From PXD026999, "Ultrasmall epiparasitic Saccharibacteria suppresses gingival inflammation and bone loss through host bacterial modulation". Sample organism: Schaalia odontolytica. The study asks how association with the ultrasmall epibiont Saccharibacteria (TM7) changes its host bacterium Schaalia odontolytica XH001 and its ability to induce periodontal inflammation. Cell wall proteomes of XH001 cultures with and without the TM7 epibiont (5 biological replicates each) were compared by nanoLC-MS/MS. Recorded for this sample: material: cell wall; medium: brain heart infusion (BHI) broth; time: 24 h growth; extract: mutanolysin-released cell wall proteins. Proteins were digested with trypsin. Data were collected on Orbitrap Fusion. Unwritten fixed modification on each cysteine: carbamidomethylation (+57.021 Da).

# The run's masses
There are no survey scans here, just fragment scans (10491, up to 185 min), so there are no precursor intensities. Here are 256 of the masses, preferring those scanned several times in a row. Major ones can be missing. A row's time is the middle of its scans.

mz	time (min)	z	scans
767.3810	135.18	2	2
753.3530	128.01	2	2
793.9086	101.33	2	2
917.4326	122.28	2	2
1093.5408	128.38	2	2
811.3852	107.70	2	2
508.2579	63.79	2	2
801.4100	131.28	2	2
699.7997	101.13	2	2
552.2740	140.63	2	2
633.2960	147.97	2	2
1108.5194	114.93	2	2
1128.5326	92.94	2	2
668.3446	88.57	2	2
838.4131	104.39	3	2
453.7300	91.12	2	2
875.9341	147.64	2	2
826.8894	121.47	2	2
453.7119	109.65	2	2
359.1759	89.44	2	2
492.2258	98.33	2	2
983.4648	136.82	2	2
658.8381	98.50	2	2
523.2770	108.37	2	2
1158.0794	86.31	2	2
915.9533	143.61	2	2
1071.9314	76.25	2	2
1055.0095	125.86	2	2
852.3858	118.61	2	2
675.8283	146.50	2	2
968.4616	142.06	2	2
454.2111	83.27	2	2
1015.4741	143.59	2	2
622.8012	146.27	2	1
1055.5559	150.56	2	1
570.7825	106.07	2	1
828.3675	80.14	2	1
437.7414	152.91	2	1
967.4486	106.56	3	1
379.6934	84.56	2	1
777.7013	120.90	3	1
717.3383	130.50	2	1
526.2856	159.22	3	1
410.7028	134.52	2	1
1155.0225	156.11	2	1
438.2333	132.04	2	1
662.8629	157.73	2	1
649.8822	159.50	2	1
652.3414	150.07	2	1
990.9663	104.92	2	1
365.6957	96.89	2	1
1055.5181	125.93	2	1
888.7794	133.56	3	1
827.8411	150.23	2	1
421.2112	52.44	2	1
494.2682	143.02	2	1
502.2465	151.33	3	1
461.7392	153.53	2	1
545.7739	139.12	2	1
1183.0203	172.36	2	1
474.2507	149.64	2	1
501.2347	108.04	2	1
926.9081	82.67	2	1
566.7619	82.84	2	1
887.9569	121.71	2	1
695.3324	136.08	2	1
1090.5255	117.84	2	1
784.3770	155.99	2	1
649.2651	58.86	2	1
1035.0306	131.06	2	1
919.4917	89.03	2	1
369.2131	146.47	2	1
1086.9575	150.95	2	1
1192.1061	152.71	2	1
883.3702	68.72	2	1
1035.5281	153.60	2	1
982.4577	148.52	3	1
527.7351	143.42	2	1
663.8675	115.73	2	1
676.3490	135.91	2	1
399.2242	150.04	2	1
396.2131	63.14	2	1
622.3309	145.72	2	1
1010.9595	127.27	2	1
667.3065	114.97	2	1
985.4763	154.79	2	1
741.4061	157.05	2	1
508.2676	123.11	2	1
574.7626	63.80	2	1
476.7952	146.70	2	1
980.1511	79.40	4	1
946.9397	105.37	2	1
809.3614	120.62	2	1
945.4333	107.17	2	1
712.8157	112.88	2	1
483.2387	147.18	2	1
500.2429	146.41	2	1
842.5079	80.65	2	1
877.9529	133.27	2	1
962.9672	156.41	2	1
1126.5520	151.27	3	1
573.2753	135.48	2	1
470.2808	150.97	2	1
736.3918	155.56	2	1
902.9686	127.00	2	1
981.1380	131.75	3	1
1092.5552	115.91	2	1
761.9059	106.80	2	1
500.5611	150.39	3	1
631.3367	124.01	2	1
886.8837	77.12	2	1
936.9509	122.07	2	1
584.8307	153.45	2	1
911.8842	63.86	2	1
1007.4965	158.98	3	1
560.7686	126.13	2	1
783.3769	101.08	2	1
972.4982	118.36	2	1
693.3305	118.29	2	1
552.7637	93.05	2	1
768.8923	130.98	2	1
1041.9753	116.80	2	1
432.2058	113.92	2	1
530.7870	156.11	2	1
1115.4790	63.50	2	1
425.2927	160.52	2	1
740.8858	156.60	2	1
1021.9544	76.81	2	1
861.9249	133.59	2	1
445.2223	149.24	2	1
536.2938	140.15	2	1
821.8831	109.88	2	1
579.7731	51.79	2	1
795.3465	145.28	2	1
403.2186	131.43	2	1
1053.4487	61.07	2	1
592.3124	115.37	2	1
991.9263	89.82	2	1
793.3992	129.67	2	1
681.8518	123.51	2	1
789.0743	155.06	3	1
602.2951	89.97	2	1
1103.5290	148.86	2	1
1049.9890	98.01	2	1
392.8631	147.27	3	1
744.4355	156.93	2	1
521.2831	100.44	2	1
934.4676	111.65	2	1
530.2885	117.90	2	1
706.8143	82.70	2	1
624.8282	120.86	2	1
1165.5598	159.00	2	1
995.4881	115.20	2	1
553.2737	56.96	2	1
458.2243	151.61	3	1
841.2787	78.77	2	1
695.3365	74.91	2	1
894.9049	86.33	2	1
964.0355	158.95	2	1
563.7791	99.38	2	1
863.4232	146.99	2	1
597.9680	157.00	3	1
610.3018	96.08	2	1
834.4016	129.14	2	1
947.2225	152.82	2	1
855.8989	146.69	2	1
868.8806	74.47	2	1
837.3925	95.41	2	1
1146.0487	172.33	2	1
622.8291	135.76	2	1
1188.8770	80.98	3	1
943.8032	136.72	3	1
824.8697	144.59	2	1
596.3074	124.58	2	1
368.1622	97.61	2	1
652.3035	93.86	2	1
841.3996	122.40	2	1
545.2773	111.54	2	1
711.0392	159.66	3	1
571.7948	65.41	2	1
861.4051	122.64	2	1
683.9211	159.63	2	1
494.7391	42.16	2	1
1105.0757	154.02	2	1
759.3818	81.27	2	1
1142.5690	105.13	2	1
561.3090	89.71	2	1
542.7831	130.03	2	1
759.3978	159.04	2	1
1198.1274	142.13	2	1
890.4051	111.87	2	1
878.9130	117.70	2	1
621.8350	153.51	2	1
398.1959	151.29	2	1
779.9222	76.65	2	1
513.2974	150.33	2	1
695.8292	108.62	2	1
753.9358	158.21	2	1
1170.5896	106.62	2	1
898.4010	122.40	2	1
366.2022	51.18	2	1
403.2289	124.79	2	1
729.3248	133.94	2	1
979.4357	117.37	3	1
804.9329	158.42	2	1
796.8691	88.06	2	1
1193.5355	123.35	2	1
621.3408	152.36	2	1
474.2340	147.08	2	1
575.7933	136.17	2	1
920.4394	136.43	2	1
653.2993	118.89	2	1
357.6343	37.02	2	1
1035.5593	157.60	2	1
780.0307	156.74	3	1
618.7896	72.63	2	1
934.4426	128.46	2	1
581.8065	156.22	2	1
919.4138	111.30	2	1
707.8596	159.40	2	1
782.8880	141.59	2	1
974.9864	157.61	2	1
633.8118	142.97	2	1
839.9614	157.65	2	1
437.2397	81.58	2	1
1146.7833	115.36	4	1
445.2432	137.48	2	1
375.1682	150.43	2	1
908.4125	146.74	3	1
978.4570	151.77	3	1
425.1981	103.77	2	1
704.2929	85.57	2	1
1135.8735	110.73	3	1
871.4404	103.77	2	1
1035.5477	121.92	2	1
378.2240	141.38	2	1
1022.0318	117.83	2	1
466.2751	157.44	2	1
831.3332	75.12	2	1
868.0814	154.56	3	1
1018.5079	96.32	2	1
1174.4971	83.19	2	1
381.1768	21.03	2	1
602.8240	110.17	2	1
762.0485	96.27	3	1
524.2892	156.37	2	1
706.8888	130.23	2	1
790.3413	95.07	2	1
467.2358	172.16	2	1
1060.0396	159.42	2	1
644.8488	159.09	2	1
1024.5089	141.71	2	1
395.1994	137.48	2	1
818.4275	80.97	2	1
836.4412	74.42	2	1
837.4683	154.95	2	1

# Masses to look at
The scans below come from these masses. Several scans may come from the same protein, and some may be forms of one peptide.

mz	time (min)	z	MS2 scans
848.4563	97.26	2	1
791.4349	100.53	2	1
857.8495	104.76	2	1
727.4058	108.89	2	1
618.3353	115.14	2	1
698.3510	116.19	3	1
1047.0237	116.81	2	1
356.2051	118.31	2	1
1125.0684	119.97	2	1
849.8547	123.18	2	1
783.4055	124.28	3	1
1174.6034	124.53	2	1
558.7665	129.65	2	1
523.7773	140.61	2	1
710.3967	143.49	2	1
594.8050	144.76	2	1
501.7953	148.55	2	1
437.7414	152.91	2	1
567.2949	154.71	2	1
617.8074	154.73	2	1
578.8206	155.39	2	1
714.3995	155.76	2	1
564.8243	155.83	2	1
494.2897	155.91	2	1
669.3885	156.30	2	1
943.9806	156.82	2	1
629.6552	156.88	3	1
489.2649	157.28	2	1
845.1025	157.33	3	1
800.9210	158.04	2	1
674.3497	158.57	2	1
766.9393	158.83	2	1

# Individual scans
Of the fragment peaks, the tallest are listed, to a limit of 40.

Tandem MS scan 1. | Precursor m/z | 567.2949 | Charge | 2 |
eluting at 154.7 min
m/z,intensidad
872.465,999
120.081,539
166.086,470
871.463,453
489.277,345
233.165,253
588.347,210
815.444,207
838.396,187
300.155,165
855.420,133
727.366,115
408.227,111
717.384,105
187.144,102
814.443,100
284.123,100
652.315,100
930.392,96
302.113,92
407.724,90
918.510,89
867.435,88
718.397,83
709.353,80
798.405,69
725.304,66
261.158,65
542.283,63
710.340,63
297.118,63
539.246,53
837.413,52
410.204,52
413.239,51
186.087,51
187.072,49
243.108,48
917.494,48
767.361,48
Peptide call: ADLLEANAGIF
Est. probability: 99%
From: Malate dehydrogenase (mdh, A0A0V8RY54)
Fragment ions:
imm F: 120.081
y(1): 166.086
b(2): 187.072
internal-NAG: 243.108
y(2)-H2O: 261.158
b(3): 300.155
b(4): 413.239
b(5): 542.283
b(7)-H2O: 709.353
b(7)-NH3: 710.340
b(7): 727.366
b(8): 798.405
b(9)-H2O: 837.413
b(9)-NH3: 838.396
b(9): 855.420

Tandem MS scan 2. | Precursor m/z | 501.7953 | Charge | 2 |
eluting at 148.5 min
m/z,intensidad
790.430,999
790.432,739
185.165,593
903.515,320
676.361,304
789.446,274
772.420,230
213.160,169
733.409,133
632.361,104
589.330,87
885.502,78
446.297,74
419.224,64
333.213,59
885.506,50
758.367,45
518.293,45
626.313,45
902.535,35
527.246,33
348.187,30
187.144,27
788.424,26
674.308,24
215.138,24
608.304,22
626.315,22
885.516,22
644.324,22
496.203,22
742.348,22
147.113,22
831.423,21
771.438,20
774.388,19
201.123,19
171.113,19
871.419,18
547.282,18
Peptide call: VLGTGELSVK
Est. probability: 99%
From: Large ribosomal subunit protein uL15 (rplO, A0A0V8RY60)
Fragment ions:
y(1): 147.113
internal-LG: 171.113
a(2): 185.165
internal-LS: 201.123
b(2): 213.160
y(3): 333.213
y(4): 446.297
y(6): 632.361
y(7): 733.409
y(8)-H2O: 772.420
y(8): 790.430
y(9)-H2O: 885.506
y(9): 903.515

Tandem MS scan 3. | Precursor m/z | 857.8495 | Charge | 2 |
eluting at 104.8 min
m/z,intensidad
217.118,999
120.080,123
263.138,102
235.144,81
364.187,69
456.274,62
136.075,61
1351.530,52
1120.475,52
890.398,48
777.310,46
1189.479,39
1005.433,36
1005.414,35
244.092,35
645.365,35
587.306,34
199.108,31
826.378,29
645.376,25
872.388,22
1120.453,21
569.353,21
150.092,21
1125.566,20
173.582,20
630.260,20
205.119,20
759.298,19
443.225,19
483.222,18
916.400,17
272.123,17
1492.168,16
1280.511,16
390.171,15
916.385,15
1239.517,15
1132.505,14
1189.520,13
Peptide call: AAEGTAM[Oxidation]ELDDCAFPT
Est. probability: 90%
From: Malate dehydrogenase (mdh, A0A0V8RY54)
Fragment ions:
imm F: 120.080
y(2)-H2O: 199.108
y(2): 217.118
b(3): 272.123
y(3): 364.187
internal-M[Oxidation]EL: 390.171
b(6)-H2O: 483.222
b(7)-H2O: 630.260
b(8)-H2O: 759.298
b(8): 777.310
b(9)-H2O: 872.388
b(9): 890.398
b(10): 1005.414
b(11): 1120.453
b(13): 1351.530

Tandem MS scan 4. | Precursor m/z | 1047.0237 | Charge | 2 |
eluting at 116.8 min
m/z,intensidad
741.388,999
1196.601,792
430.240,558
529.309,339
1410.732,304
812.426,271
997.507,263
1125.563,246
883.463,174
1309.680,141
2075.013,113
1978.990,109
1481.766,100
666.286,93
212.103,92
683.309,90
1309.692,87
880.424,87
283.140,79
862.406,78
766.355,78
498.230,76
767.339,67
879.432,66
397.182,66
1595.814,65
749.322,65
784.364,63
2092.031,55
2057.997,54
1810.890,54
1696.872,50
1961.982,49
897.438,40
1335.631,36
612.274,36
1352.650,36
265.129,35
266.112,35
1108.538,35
Peptide call: NPANTNATIAQNAAPDVPASR
Est. probability: 99%
From: Malate dehydrogenase (mdh, A0A0V8RY54)
Fragment ions:
b(2): 212.103
b(3)-H2O: 265.129
b(3)-NH3: 266.112
b(3): 283.140
b(4): 397.182
y(4): 430.240
b(5): 498.230
y(5): 529.309
b(6): 612.274
b(7)-NH3: 666.286
b(7): 683.309
y(7): 741.388
b(8)-H2O: 766.355
b(8): 784.364
y(8): 812.426
b(9)-H2O: 879.432
y(9): 883.463
b(9): 897.438
y(10): 997.507
y(11)-NH3: 1108.538
y(11): 1125.563
y(12): 1196.601
y(13): 1309.680
b(14)-NH3: 1335.631
b(14): 1352.650
y(14): 1410.732
y(15): 1481.766
y(16): 1595.814
y(17): 1696.872
y(18): 1810.890
y(20)-NH3: 1961.982
y(20): 1978.990

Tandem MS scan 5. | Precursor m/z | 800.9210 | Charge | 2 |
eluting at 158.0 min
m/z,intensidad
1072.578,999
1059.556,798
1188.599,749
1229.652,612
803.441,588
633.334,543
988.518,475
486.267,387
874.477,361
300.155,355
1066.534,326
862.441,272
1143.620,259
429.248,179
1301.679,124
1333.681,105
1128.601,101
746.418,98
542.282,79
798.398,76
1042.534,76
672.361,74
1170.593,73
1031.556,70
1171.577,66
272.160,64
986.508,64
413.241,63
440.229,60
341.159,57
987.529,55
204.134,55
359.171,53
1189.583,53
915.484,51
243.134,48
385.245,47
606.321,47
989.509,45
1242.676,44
Compared with scan 1, the neutral mass is about 467.25 Da heavier. The peaks in common include that scan's b(3), b(4), b(5) and b(8). Moved by the same mass: scan 1's y(1) to 633.334 (y(6) here).
Peptide call: ADLLEANAGIFGPQGK
Est. probability: 99%
From: Malate dehydrogenase (mdh, A0A0V8RY54)
Fragment ions:
y(2): 204.134
internal-LE: 243.134
a(3): 272.160
b(3): 300.155
a(4): 385.245
b(4): 413.241
y(4): 429.248
y(5): 486.267
b(5): 542.282
y(6): 633.334
y(7): 746.418
b(8): 798.398
y(8): 803.441
y(9): 874.477
y(10): 988.518
y(11)-NH3: 1042.534
y(11): 1059.556
y(12)-H2O: 1170.593
y(12)-NH3: 1171.577
y(12): 1188.599
y(13): 1301.679

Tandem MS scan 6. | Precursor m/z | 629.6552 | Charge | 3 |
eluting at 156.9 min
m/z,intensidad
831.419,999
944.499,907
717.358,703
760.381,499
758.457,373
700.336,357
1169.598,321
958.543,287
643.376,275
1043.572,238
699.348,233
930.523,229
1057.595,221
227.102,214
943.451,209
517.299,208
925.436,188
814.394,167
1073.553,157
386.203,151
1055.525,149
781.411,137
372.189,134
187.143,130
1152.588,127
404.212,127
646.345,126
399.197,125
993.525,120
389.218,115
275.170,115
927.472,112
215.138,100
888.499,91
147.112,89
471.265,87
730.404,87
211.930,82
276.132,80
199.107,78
Peptide call: QFLVDNPELANEIEQK
Est. probability: 99%
From: Protein RecA (recA, A0A0V8RRN1)
Fragment ions:
y(1): 147.112
internal-PE-CO: 199.107
internal-PE: 227.102
y(2): 275.170
b(2): 276.132
b(3)-NH3: 372.189
y(3)-H2O: 386.203
b(3): 389.218
y(3): 404.212
b(4)-NH3: 471.265
y(4): 517.299
y(5): 646.345
b(6)-H2O: 699.348
y(12)++: 700.336
b(6): 717.358
y(6): 760.381
b(7): 814.394
y(7): 831.419
b(8)-H2O: 925.436
y(8)-NH3: 927.472
b(8): 943.451
y(8): 944.499
y(9)-H2O: 1055.525
y(9): 1073.553
y(10)-H2O: 1152.588

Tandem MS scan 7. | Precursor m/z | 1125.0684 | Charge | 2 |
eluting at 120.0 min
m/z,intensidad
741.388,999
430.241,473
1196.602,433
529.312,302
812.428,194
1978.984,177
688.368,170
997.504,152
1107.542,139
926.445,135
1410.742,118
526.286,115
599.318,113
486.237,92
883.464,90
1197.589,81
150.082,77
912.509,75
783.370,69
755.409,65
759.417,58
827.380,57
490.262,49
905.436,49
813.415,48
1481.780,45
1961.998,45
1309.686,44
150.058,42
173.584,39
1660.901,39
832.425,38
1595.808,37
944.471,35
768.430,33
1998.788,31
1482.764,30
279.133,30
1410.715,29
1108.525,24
Compared with scan 4, this peptide measures about 156.09 Da heavier. The peaks in common include scan 4's y(9), y(10), y(12), y(13), y(14), y(15), y(16) and y(20).
Peptide call: VGNPANTNATIAQNAAPDVPASR
Est. probability: 99%
From: Malate dehydrogenase (mdh, A0A0V8RY54)
Fragment ions:
y(4): 430.241
y(5): 529.312
y(7): 741.388
y(8): 812.428
y(9): 883.464
y(10): 997.504
b(12)-NH3: 1107.542
y(11)-NH3: 1108.525
y(12): 1196.602
y(13): 1309.686
y(14): 1410.742
y(15): 1481.780
y(16): 1595.808
y(20): 1978.984

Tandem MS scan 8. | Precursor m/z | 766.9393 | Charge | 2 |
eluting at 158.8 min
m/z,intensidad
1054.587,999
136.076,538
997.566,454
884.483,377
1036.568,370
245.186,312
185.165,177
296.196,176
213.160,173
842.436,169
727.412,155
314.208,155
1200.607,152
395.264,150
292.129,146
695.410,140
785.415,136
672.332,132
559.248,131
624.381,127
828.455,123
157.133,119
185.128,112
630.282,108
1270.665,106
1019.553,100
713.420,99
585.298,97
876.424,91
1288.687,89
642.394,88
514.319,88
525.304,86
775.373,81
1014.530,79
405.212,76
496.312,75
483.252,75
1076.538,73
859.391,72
Peptide call: IVTVTGAAGNIGYALL
Est. probability: 99%
From: Malate dehydrogenase (mdh, A0A0V8RY54)
Fragment ions:
imm Y: 136.076
internal-AL-CO: 157.133
internal-AL: 185.128
a(2): 185.165
b(2): 213.160
y(2): 245.186
internal-GYA: 292.129
b(3)-H2O: 296.196
b(3): 314.208
b(4)-H2O: 395.264
internal-IGYA: 405.212
b(5)-H2O: 496.312
b(5): 514.319
b(8)-H2O: 695.410
b(8): 713.420
b(10): 884.483
b(11): 997.566
y(11): 1019.553
b(12)-H2O: 1036.568
b(12): 1054.587
b(14): 1288.687

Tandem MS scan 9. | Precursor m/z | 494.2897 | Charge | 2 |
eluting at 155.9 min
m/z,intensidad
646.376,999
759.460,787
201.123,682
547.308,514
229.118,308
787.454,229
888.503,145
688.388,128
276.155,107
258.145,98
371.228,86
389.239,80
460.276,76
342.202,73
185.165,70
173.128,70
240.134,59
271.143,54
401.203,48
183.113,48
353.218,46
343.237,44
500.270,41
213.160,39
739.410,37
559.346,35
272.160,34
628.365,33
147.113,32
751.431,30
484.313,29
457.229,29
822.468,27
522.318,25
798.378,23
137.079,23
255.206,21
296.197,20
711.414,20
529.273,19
Peptide call: VTVEDLIAK
Est. probability: 99%
From: Large ribosomal subunit protein uL15 (rplO, A0A0V8RY60)
Fragment ions:
y(1): 147.113
a(2): 173.128
b(2)-H2O: 183.113
b(2): 201.123
internal-DLI: 342.202
internal-VEDL: 457.229
y(5): 559.346
y(6): 688.388
y(7): 787.454
y(8): 888.503

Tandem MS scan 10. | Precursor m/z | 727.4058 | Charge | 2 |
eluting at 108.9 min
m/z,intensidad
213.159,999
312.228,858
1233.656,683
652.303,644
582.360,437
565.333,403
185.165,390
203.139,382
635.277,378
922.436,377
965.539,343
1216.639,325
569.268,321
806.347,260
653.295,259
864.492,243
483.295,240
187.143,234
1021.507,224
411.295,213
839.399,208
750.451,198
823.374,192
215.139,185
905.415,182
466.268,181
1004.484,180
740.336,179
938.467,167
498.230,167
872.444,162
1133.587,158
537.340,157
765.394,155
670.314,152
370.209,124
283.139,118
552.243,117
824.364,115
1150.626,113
Peptide call: VLVVGNPANTNATIA
Est. probability: 99%
From: Malate dehydrogenase (mdh, A0A0V8RY54)
Fragment ions:
a(2): 185.165
internal-TI-CO: 187.143
y(2): 203.139
b(2): 213.159
internal-TI: 215.139
internal-NPA: 283.139
b(3): 312.228
internal-VVGN: 370.209
b(4): 411.295
internal-PANTN: 498.230
b(6)-NH3: 565.333
internal-PANTNA: 569.268
b(6): 582.360
b(8): 750.451
b(9): 864.492
y(9): 872.444
b(10): 965.539
b(12)-NH3: 1133.587
b(12): 1150.626
b(13)-H2O: 1233.656

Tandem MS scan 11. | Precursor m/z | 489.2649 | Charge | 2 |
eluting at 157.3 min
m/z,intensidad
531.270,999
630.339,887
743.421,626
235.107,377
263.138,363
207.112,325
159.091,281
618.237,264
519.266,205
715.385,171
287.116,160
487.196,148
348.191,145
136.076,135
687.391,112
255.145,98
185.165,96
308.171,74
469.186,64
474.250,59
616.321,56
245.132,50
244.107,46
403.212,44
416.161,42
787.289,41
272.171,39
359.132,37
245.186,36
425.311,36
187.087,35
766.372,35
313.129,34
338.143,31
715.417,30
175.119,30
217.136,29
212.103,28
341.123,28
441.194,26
Peptide call: AYLVGAMPR
Est. probability: 99%
From: Malate dehydrogenase (mdh, A0A0V8RY54)
Fragment ions:
imm Y: 136.076
y(1): 175.119
a(2): 207.112
b(2): 235.107
y(2)-NH3: 255.145
y(2): 272.171
b(3): 348.191
y(3): 403.212
y(4): 474.250
y(5): 531.270
y(6): 630.339
y(7): 743.421

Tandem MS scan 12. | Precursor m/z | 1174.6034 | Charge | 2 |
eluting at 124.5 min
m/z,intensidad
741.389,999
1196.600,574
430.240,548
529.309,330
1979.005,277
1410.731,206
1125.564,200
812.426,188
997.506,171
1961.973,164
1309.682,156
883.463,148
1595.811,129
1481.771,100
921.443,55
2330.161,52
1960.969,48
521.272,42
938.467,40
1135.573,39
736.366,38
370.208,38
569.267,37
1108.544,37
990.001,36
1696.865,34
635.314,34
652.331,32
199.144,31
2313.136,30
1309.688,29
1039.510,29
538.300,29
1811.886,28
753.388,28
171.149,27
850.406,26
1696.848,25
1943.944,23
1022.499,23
Compared with scan 7, this peptide measures about 99.07 Da heavier. Recurring here: that scan's y(9), y(10), y(12), y(13), y(14), y(15), y(16) and y(20).
Peptide call: VVGNPANTNATIAQNAAPDVPASR
Est. probability: 99%
From: Malate dehydrogenase (mdh, A0A0V8RY54)
Fragment ions:
a(2): 171.149
b(2): 199.144
b(4): 370.208
y(4): 430.240
b(6)-NH3: 521.272
y(5): 529.309
b(6): 538.300
internal-PANTNA: 569.267
b(7)-NH3: 635.314
b(8)-NH3: 736.366
y(7): 741.389
b(8): 753.388
y(8): 812.426
b(9)-NH3: 850.406
y(9): 883.463
b(10)-NH3: 921.443
b(10): 938.467
y(20)++: 990.001
y(10): 997.506
b(11)-NH3: 1022.499
b(11): 1039.510
y(11)-NH3: 1108.544
y(11): 1125.564
b(12)-NH3: 1135.573
y(12): 1196.600
y(13): 1309.688
y(14): 1410.731
y(15): 1481.771
y(16): 1595.811
y(17): 1696.865
y(20)-H2O: 1960.969
y(20)-NH3: 1961.973
y(20): 1979.005

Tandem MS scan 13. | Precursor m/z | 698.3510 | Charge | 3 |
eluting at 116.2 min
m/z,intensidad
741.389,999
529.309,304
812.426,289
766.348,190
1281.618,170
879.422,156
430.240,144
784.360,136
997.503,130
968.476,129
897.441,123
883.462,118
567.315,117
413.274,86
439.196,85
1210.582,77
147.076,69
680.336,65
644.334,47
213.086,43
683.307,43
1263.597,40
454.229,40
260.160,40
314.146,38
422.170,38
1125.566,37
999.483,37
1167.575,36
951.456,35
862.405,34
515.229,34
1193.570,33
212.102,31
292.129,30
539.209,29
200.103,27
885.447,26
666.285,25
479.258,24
The same neutral mass as scan 4, at another charge. Shared peaks include scan 4's b(9), y(4), y(5), y(7), y(8), y(9), y(10) and y(11).
Peptide call: NPANTNATIAQNAAPDVPASR
Est. probability: 98%
From: Malate dehydrogenase (mdh, A0A0V8RY54)
Fragment ions:
internal-AQ: 200.103
b(2): 212.102
internal-PD: 213.086
internal-AQN: 314.146
y(4): 430.240
y(5): 529.309
y(6): 644.334
b(7)-NH3: 666.285
b(7): 683.307
y(7): 741.389
b(8)-H2O: 766.348
b(8): 784.360
y(8): 812.426
b(9)-H2O: 879.422
y(9): 883.462
b(9): 897.441
b(10)-NH3: 951.456
b(10): 968.476
y(10): 997.503
y(11): 1125.566
b(12): 1210.582
b(13)-H2O: 1263.597
b(13): 1281.618

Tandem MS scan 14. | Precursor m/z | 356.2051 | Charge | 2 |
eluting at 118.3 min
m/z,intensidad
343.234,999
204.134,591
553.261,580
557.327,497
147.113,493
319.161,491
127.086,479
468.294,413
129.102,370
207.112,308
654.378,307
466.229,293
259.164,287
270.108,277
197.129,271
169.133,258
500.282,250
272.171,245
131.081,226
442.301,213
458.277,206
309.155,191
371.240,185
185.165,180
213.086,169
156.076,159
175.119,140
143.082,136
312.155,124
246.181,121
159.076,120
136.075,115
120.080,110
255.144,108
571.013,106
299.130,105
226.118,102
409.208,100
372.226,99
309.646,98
Peptide call: GPDVPVK
Est. probability: 99%
From: Malate dehydrogenase (mdh, A0A0V8RY54)
Fragment ions:
a(2): 127.086
y(1)-H2O: 129.102
y(1): 147.113
y(2): 246.181
b(3): 270.108
internal-PDV: 312.155
y(3): 343.234
internal-PDVP: 409.208
y(4): 442.301
b(5): 466.229
y(5): 557.327
y(6): 654.378

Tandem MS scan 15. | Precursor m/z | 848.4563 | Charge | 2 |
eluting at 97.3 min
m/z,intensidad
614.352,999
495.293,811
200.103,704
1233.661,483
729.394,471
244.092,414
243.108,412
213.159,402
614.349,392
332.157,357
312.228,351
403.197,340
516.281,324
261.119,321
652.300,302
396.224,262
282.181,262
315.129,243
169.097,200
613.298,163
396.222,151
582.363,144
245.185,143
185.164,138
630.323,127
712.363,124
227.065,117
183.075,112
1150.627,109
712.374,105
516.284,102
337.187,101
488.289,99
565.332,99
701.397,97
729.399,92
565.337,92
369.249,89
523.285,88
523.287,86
Relative to scan 10, the neutral mass is about 242.10 Da heavier. Shared peaks include that scan's b(2), b(3), b(6) and b(12).
Peptide call: VLVVGNPANTNATIAQN
Est. probability: 90%
From: Malate dehydrogenase (mdh, A0A0V8RY54)
Fragment ions:
a(2): 185.164
b(2): 213.159
y(2)-H2O: 243.108
y(2)-NH3: 244.092
y(2): 261.119
b(3): 312.228
y(3)-NH3: 315.129
y(3): 332.157
internal-LVVG: 369.249
b(6)-NH3: 565.332
b(6): 582.363
b(12): 1150.627
b(13)-H2O: 1233.661

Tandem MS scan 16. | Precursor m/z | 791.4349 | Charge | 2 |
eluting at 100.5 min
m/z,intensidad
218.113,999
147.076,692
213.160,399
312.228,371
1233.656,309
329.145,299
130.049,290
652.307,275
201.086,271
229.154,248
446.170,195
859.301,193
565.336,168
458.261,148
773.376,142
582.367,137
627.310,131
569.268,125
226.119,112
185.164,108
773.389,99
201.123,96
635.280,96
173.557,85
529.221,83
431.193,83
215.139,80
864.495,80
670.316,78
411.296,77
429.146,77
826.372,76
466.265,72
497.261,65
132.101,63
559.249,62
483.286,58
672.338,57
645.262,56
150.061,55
Against scan 15, this peptide measures about 114.04 Da lighter. Shared peaks include scan 15's b(2), b(3) and b(6). Moved by the same mass: scan 15's y(2) to 147.076 (y(1) here), y(3) to 218.113 (y(2) here).
Peptide call: VLVVGNPANTNATIAQ
Est. probability: 90%
From: Malate dehydrogenase (mdh, A0A0V8RY54)
Fragment ions:
y(1)-NH3: 130.049
y(1): 147.076
a(2): 185.164
y(2)-NH3: 201.086
b(2): 213.160
internal-TI: 215.139
y(2): 218.113
b(3): 312.228
b(4): 411.296
b(6)-NH3: 565.336
internal-PANTNA: 569.268
b(6): 582.367
b(9): 864.495
b(13)-H2O: 1233.656

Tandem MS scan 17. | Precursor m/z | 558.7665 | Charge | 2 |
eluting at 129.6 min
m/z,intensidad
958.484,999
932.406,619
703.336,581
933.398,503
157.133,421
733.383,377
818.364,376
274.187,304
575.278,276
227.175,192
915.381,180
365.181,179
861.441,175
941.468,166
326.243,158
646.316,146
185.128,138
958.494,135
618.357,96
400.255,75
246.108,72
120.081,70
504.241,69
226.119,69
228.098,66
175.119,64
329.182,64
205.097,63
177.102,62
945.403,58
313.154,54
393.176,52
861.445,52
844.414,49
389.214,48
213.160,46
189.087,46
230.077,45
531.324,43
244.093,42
Peptide call: AINDGAADDVR
Est. probability: 99%
From: Malate dehydrogenase (mdh, A0A0V8RY54)
Fragment ions:
a(2): 157.133
y(1): 175.119
b(2): 185.128
internal-ND: 230.077
internal-DGA: 244.093
y(2): 274.187
y(3): 389.214
y(4): 504.241
y(5): 575.278
y(6): 646.316
y(7): 703.336
y(8): 818.364
y(9)-NH3: 915.381
y(9): 932.406

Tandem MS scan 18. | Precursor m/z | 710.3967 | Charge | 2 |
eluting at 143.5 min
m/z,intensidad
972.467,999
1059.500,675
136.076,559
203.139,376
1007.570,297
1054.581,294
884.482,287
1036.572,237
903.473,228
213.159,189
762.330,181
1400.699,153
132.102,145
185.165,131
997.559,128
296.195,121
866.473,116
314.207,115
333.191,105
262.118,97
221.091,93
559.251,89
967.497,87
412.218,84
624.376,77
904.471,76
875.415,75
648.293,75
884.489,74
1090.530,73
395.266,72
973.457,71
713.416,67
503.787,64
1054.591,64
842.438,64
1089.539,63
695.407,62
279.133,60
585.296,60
Against scan 8, the neutral mass is about 113.09 Da lighter. Recurring here: scan 8's b(2), b(3), b(8), b(10), b(11) and b(12). Shifted by that mass: scan 8's y(2) to 132.102 (y(1) here).
Peptide call: IVTVTGAAGNIGYAL
Est. probability: 99%
From: Malate dehydrogenase (mdh, A0A0V8RY54)
Fragment ions:
y(1): 132.102
imm Y: 136.076
a(2): 185.165
y(2): 203.139
b(2): 213.159
internal-GY: 221.091
b(3)-H2O: 296.195
b(3): 314.207
b(4)-H2O: 395.266
b(7)-H2O: 624.376
b(8)-H2O: 695.407
b(8): 713.416
b(10)-H2O: 866.473
b(10): 884.482
b(11): 997.559
b(12)-H2O: 1036.572
b(12): 1054.591

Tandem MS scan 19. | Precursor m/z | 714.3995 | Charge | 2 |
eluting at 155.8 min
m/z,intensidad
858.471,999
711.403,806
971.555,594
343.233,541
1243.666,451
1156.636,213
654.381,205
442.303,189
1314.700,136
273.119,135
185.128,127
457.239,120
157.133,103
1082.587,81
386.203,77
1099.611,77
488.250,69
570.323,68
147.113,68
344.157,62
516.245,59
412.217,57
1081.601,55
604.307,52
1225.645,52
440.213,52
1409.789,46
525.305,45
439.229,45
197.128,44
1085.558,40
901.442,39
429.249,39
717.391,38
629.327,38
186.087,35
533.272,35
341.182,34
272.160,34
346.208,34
Compared with scan 14, the neutral mass is about 716.39 Da heavier. Recurring here: scan 14's y(1), y(3), y(4) and y(6).
Peptide call: IASGQLFGPDVPVK
Est. probability: 99%
From: Malate dehydrogenase (mdh, A0A0V8RY54)
Fragment ions:
y(1): 147.113
a(2): 157.133
b(2): 185.128
internal-GQ: 186.087
internal-VP: 197.128
b(3): 272.160
internal-SGQ: 273.119
y(3): 343.233
internal-ASGQ: 344.157
internal-SGQL: 386.203
b(5)-H2O: 439.229
b(5)-NH3: 440.213
y(4): 442.303
b(5): 457.239
b(6): 570.323
y(6): 654.381
y(7): 711.403
b(7): 717.391
y(8): 858.471
y(9): 971.555
y(10)-H2O: 1081.601
y(10)-NH3: 1082.587
b(11): 1085.558
y(10): 1099.611
y(11): 1156.636
y(12)-H2O: 1225.645
y(12): 1243.666
y(13): 1314.700

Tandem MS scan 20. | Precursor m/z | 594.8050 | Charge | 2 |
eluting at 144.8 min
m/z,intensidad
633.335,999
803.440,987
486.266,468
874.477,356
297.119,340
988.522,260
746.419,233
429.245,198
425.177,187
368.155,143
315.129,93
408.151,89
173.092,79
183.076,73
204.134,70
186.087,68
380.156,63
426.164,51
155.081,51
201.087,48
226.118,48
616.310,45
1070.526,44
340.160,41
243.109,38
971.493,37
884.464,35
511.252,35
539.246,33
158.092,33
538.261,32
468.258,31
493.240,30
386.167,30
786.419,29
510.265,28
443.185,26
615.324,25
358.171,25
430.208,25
Compared with scan 5, the neutral mass is about 412.23 Da lighter. Recurring here: that scan's y(2), y(4), y(5), y(6), y(7), y(8), y(9) and y(10). Moved by the same mass: that scan's b(8) to 386.167 (b(4) here).
Peptide call: EANAGIFGPQGK
Est. probability: 99%
From: Malate dehydrogenase (mdh, A0A0V8RY54)
Fragment ions:
internal-GP: 155.081
internal-AN-CO: 158.092
a(2): 173.092
b(2)-H2O: 183.076
internal-AN: 186.087
b(2): 201.087
y(2): 204.134
internal-PQ: 226.118
internal-NAG: 243.109
b(3)-H2O: 297.119
b(3): 315.129
internal-GPQG: 340.160
a(4): 358.171
b(4)-H2O: 368.155
b(4): 386.167
b(5)-H2O: 425.177
b(5)-NH3: 426.164
y(4): 429.245
internal-FGPQ: 430.208
b(5): 443.185
y(5): 486.266
b(6)-H2O: 538.261
b(6)-NH3: 539.246
y(6)-NH3: 616.310
y(6): 633.335
y(7): 746.419
y(8)-NH3: 786.419
y(8): 803.440
y(9): 874.477
y(10)-NH3: 971.493
y(10): 988.522

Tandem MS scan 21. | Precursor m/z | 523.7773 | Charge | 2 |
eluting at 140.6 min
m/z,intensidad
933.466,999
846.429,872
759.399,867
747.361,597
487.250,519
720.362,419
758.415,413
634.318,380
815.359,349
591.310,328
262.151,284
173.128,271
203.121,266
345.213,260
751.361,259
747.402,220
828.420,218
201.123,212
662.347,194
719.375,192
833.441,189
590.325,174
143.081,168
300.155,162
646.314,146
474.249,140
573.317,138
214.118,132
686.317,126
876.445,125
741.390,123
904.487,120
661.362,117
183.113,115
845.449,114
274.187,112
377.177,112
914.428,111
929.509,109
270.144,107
Peptide call: LGELFPEGGK
Est. probability: 99%
From: Large ribosomal subunit protein uL15 (rplO, A0A0V8RY60)
Fragment ions:
b(3): 300.155
y(5): 487.250
y(6): 634.318
y(7): 747.402
y(8): 876.445
y(9): 933.466

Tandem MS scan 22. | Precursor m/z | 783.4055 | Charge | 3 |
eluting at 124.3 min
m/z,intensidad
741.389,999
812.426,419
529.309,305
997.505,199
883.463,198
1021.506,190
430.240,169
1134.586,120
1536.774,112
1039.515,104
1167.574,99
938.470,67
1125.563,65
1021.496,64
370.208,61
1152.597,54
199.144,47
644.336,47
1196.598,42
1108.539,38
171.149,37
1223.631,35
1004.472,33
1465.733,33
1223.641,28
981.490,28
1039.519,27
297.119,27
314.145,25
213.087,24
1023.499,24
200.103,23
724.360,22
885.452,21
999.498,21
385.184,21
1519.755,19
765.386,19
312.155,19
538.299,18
Same neutral mass as scan 12, in a different charge state and at about the same time. Recurring here: that scan's y(4), y(5), y(7), y(8), y(9), y(10), y(11) and y(12).
Peptide call: VVGNPANTNATIAQNAAPDVPASR
Est. probability: 99%
From: Malate dehydrogenase (mdh, A0A0V8RY54)
Fragment ions:
a(2): 171.149
b(2): 199.144
internal-AQ: 200.103
internal-PD: 213.087
internal-PDV: 312.155
internal-AQN: 314.145
b(4): 370.208
internal-AQNA: 385.184
y(4): 430.240
y(5): 529.309
b(6): 538.299
y(6): 644.336
y(7)-NH3: 724.360
y(7): 741.389
y(8): 812.426
y(9): 883.463
b(10): 938.470
y(20)-NH3++: 981.490
y(10): 997.505
b(11)-H2O: 1021.506
b(11): 1039.515
y(11)-NH3: 1108.539
y(11): 1125.563
b(12)-H2O: 1134.586
b(12): 1152.597
y(12): 1196.598
b(13): 1223.641
b(15): 1465.733
b(16)-NH3: 1519.755
b(16): 1536.774

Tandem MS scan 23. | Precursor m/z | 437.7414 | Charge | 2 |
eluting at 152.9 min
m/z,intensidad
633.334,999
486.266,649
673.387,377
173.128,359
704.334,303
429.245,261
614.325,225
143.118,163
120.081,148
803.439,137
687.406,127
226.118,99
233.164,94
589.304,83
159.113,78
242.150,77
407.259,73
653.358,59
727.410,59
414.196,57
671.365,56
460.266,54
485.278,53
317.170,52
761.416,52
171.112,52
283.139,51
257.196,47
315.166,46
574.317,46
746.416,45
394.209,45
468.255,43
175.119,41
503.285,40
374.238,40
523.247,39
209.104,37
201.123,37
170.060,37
Compared with scan 20, this peptide measures about 314.13 Da lighter. Recurring here: scan 20's y(4), y(5), y(6), y(7) and y(8).
Peptide call: AGIFGPQGK
Est. probability: 99%
From: Malate dehydrogenase (mdh, A0A0V8RY54)
Fragment ions:
imm F: 120.081
internal-GI-CO: 143.118
internal-GI: 171.112
internal-PQ: 226.118
b(3): 242.150
internal-GPQ: 283.139
y(3)-NH3: 315.166
y(6)++: 317.170
y(4): 429.245
y(5): 486.266
y(6): 633.334
y(7): 746.416
y(8): 803.439

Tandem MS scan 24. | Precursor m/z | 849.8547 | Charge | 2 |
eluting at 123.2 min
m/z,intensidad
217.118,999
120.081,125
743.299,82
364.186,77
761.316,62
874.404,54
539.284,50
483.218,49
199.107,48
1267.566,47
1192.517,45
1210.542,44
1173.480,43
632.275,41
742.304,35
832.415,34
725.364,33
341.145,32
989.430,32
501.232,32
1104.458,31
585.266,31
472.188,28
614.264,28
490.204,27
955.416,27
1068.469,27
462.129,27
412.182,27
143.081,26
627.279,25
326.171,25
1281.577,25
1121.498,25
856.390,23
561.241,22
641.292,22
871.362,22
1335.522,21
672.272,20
Relative to scan 3, the neutral mass is about 15.99 Da lighter. Shared peaks include scan 3's y(2) and y(3). Moved by the same mass: scan 3's b(8) to 761.316, b(9) to 874.404, b(10) to 989.430, b(11) to 1104.458, b(13) to 1335.522.
Peptide call: AAEGTAMELDDCAFPT
Est. probability: 99%
From: Malate dehydrogenase (mdh, A0A0V8RY54)
Fragment ions:
imm F: 120.081
b(2): 143.081
y(2)-H2O: 199.107
y(2): 217.118
y(3): 364.186
b(5)-H2O: 412.182
internal-DDCA: 462.129
b(6)-H2O: 483.218
b(6): 501.232
b(7)-H2O: 614.264
b(7): 632.275
b(8)-H2O: 743.299
b(8): 761.316
b(9)-H2O: 856.390
b(9): 874.404
b(10): 989.430
b(11): 1104.458
b(13): 1335.522

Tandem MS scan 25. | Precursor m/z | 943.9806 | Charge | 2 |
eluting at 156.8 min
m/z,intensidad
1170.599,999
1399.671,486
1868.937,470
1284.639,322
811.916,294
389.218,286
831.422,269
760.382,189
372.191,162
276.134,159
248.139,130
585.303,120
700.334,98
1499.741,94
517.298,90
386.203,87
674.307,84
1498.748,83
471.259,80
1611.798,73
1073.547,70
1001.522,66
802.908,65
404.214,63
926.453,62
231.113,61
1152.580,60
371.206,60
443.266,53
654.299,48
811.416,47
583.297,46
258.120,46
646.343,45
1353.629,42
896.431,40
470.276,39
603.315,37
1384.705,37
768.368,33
The same neutral mass as scan 6, at another charge and at about the same time. Recurring here: that scan's b(3), y(3), y(4), y(5), y(6), y(7), y(9) and y(12)++.
Peptide call: QFLVDNPELANEIEQK
Est. probability: 99%
From: Protein RecA (recA, A0A0V8RRN1)
Fragment ions:
a(2): 248.139
b(2): 276.134
b(3)-H2O: 371.206
b(3)-NH3: 372.191
y(3)-H2O: 386.203
b(3): 389.218
y(3): 404.214
b(4)-H2O: 470.276
b(4)-NH3: 471.259
y(4): 517.298
b(5)-H2O: 585.303
b(5): 603.315
y(5): 646.343
y(12)++: 700.334
y(6): 760.382
y(7): 831.422
y(9): 1073.547
y(10)-H2O: 1152.580
y(10): 1170.599
y(11): 1284.639
b(12)-NH3: 1353.629
y(12): 1399.671
y(13): 1498.748
y(13) M+1: 1499.741

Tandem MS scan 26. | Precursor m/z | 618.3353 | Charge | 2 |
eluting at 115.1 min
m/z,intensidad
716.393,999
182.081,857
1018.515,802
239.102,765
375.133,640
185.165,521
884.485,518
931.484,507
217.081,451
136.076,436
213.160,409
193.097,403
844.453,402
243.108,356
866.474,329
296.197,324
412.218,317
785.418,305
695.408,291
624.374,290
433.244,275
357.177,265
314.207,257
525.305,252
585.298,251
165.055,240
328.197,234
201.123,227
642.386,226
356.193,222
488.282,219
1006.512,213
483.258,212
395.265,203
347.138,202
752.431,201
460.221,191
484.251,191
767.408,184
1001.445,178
Against scan 18, this peptide measures about 184.12 Da lighter. Recurring here: scan 18's b(2), b(3) and b(10).
Peptide call: IVTVTGAAGNIGY
Est. probability: 99%
From: Malate dehydrogenase (mdh, A0A0V8RY54)
Fragment ions:
imm Y: 136.076
y(1): 182.081
a(2): 185.165
b(2): 213.160
y(2): 239.102
internal-AGN: 243.108
b(3)-H2O: 296.197
b(3): 314.207
internal-AGNI: 356.193
b(4)-H2O: 395.265
b(7)-H2O: 624.374
b(7): 642.386
b(8)-H2O: 695.408
b(9)-H2O: 752.431
b(10)-H2O: 866.474
b(10): 884.485

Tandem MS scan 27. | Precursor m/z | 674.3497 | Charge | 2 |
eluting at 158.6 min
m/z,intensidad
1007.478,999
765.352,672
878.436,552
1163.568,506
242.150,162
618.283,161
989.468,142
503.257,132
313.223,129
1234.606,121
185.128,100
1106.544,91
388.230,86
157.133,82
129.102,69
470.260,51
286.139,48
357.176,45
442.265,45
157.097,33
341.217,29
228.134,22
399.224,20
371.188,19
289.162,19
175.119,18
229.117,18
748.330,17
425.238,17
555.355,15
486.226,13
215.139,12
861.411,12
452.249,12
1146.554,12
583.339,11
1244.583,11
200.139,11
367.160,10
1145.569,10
Peptide call: LAGVEIFDDVNR
Est. probability: 99%
From: Malate dehydrogenase (mdh, A0A0V8RY54)
Fragment ions:
internal-GV-CO: 129.102
internal-GV: 157.097
a(2): 157.133
y(1): 175.119
b(2): 185.128
internal-AGV: 228.134
internal-VE: 229.117
b(3): 242.150
internal-GVE: 286.139
y(2): 289.162
a(4): 313.223
b(4): 341.217
internal-AGVE: 357.176
y(3): 388.230
internal-GVEI: 399.224
a(5): 442.265
b(5)-H2O: 452.249
b(5): 470.260
y(4)-NH3: 486.226
y(4): 503.257
b(6): 583.339
y(5): 618.283
y(6)-NH3: 748.330
y(6): 765.352
y(7)-NH3: 861.411
y(7): 878.436
y(8)-H2O: 989.468
y(8): 1007.478
y(9): 1106.544
y(10): 1163.568
y(11): 1234.606

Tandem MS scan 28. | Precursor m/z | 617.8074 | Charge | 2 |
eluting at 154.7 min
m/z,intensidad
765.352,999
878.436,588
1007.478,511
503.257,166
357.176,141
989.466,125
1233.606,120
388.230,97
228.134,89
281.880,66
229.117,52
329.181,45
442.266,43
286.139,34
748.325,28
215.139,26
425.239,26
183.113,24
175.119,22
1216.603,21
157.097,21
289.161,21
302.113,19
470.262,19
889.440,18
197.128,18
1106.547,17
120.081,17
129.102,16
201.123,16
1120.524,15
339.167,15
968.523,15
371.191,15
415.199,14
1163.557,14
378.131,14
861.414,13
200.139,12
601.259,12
Relative to scan 27, the neutral mass is about 113.08 Da lighter. Shared peaks include scan 27's y(1), y(2), y(3), y(4), y(6), y(7), y(8) and y(9). Shifted by that mass: scan 27's b(4) to 228.134 (b(3) here), b(5) to 357.176 (b(4) here), b(6) to 470.262 (b(5) here).
Peptide call: AGVEIFDDVNR
Est. probability: 99%
From: Malate dehydrogenase (mdh, A0A0V8RY54)
Fragment ions:
imm F: 120.081
internal-GV-CO: 129.102
internal-GV: 157.097
y(1): 175.119
a(3): 200.139
internal-VE-CO: 201.123
b(3): 228.134
internal-VE: 229.117
internal-GVE: 286.139
y(2): 289.161
a(4): 329.181
b(4)-H2O: 339.167
b(4): 357.176
internal-FDD: 378.131
y(3): 388.230
a(5): 442.266
b(5): 470.262
y(4): 503.257
y(5)-NH3: 601.259
y(6)-NH3: 748.325
y(6): 765.352
y(7)-NH3: 861.414
y(7): 878.436
y(8)-H2O: 989.466
y(8): 1007.478
y(9): 1106.547

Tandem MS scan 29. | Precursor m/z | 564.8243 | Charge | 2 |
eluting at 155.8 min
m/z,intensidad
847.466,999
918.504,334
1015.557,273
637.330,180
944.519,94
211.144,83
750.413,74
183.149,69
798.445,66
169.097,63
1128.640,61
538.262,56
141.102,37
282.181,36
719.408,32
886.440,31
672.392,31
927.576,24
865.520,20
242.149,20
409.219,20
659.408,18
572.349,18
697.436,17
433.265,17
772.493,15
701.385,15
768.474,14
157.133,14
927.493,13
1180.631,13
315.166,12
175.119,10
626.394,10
Peptide call: IPAPIVEAYR
Est. probability: 99%
From: Nucleoid-associated protein Lsr2 (APY09_03825, A0A0V8RZH0)
Fragment ions:
internal-PA-CO: 141.102
internal-PA: 169.097
y(1): 175.119
a(2): 183.149
b(2): 211.144
b(3): 282.181
y(3): 409.219
y(4): 538.262
y(5): 637.330
y(6): 750.413
y(7): 847.466
y(8): 918.504
y(9): 1015.557
precursor: 1128.640

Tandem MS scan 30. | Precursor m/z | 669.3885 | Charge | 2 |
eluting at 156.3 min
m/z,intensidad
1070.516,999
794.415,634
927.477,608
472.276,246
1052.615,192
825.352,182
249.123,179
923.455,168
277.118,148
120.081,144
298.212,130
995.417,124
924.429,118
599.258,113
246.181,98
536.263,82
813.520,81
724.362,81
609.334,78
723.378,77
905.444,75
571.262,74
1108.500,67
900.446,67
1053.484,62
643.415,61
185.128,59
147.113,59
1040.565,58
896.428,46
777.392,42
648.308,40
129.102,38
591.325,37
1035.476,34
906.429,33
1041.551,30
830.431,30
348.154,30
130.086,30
Peptide call: ALILPEDSPVVGK
Est. probability: 85%
From: Trk system potassium uptake protein TrkA (FOC40_05420, A0A857A719)
Fragment ions:
y(1)-H2O: 129.102
y(1)-NH3: 130.086
y(1): 147.113
b(2): 185.128
b(3): 298.212
y(8): 830.431
y(9): 927.477
y(10): 1040.565

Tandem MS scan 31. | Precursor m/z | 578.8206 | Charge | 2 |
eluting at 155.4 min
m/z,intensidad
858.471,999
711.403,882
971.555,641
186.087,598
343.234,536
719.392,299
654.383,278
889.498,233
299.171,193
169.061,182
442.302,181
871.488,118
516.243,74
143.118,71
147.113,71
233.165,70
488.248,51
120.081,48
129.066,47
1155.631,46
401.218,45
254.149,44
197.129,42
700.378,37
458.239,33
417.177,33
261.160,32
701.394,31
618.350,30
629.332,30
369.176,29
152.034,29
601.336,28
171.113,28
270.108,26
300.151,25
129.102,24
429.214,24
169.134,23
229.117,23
Compared with scan 19, the neutral mass is about 271.16 Da lighter. Shared peaks include that scan's y(1), y(3), y(4), y(6), y(7), y(8) and y(9). Moved by the same mass: that scan's b(5) to 186.087 (b(2) here), b(6) to 299.171 (b(3) here).
Peptide call: GQLFGPDVPVK
Est. probability: 99%
From: Malate dehydrogenase (mdh, A0A0V8RY54)
Fragment ions:
imm F: 120.081
y(1)-H2O: 129.102
y(1): 147.113
b(2)-NH3: 169.061
internal-VP-CO: 169.134
b(2): 186.087
internal-VP: 197.129
internal-LF-CO: 233.165
internal-LF: 261.160
internal-GPD: 270.108
b(3): 299.171
y(3): 343.234
internal-GPDV: 369.176
internal-FGPD: 417.177
b(4)-NH3: 429.214
y(4): 442.302
y(6): 654.383
y(7): 711.403
y(8): 858.471
y(9): 971.555

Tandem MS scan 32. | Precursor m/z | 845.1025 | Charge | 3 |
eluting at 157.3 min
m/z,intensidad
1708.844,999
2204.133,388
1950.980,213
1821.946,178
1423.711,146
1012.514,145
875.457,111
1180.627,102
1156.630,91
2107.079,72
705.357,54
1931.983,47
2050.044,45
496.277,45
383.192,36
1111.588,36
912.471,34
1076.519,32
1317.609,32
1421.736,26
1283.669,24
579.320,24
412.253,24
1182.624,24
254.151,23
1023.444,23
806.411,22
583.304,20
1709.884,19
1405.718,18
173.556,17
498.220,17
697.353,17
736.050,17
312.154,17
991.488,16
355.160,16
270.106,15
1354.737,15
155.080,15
Peptide call: LTDPGVEIPEQATAVHGITTEQAR
Est. probability: 99%
From: DNA polymerase III subunit epsilon (FOC40_03340, A0A857A5K9)
Fragment ions:
internal-PG: 155.080
internal-PGV: 254.151
internal-DPG: 270.106
b(3)-H2O: 312.154
internal-PEQ: 355.160
internal-PGVE: 383.192
internal-PGVEI: 496.277
b(6): 583.304
y(6): 705.357
y(15)++: 806.411
y(8): 875.457
y(9): 1012.514
y(10): 1111.588
y(11): 1182.624
y(12): 1283.669
y(16): 1708.844
y(17): 1821.946
y(18): 1950.980
y(19): 2050.044
y(20): 2107.079
y(21): 2204.133

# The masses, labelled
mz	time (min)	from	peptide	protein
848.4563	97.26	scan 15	VLVVGNPANTNATIAQN	mdh
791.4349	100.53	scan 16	VLVVGNPANTNATIAQ	mdh
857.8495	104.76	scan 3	AAEGTAM[Oxidation]ELDDCAFPT	mdh
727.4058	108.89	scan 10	VLVVGNPANTNATIA	mdh
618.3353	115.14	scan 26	IVTVTGAAGNIGY	mdh
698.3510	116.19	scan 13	NPANTNATIAQNAAPDVPASR	mdh
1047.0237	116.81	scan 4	NPANTNATIAQNAAPDVPASR	mdh
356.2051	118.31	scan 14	GPDVPVK	mdh
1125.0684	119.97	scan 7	VGNPANTNATIAQNAAPDVPASR	mdh
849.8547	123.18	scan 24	AAEGTAMELDDCAFPT	mdh
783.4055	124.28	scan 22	VVGNPANTNATIAQNAAPDVPASR	mdh
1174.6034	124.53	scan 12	VVGNPANTNATIAQNAAPDVPASR	mdh
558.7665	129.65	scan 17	AINDGAADDVR	mdh
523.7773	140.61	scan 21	LGELFPEGGK	rplO
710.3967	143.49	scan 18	IVTVTGAAGNIGYAL	mdh
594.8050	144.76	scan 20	EANAGIFGPQGK	mdh
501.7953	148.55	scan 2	VLGTGELSVK	rplO
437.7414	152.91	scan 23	AGIFGPQGK	mdh
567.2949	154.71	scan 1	ADLLEANAGIF	mdh
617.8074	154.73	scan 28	AGVEIFDDVNR	mdh
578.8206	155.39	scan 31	GQLFGPDVPVK	mdh
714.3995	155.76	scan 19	IASGQLFGPDVPVK	mdh
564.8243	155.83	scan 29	IPAPIVEAYR	Nucleoid-associated protein Lsr2 (A0A0V8RZH0)
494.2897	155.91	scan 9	VTVEDLIAK	rplO
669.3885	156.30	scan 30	ALILPEDSPVVGK	Trk system potassium uptake protein TrkA (A0A857A719)
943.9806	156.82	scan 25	QFLVDNPELANEIEQK	recA
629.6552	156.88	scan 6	QFLVDNPELANEIEQK	recA
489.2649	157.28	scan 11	AYLVGAMPR	mdh
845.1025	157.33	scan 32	LTDPGVEIPEQATAVHGITTEQAR	DNA polymerase III subunit epsilon (A0A857A5K9)
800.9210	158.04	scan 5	ADLLEANAGIFGPQGK	mdh
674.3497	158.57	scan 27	LAGVEIFDDVNR	mdh
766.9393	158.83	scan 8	IVTVTGAAGNIGYALL	mdh

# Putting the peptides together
- Scans 1, 3, 4, 5, 7, 8, 10, 11, 12, 13, 14, 15, 16, 17, 18, 19, 20, 22, 23, 24, 26, 27, 28 and 31: 21 peptides of Malate dehydrogenase (mdh, A0A0V8RY54). These scans cover residues 6-21, 24-37, 49-76, 84-92 and 99-151 of its 329 residues.
- Scans 2, 9 and 21: 3 peptides of Large ribosomal subunit protein uL15 (rplO, A0A0V8RY60). These scans cover residues 90-108 and 119-128 of its 154 residues.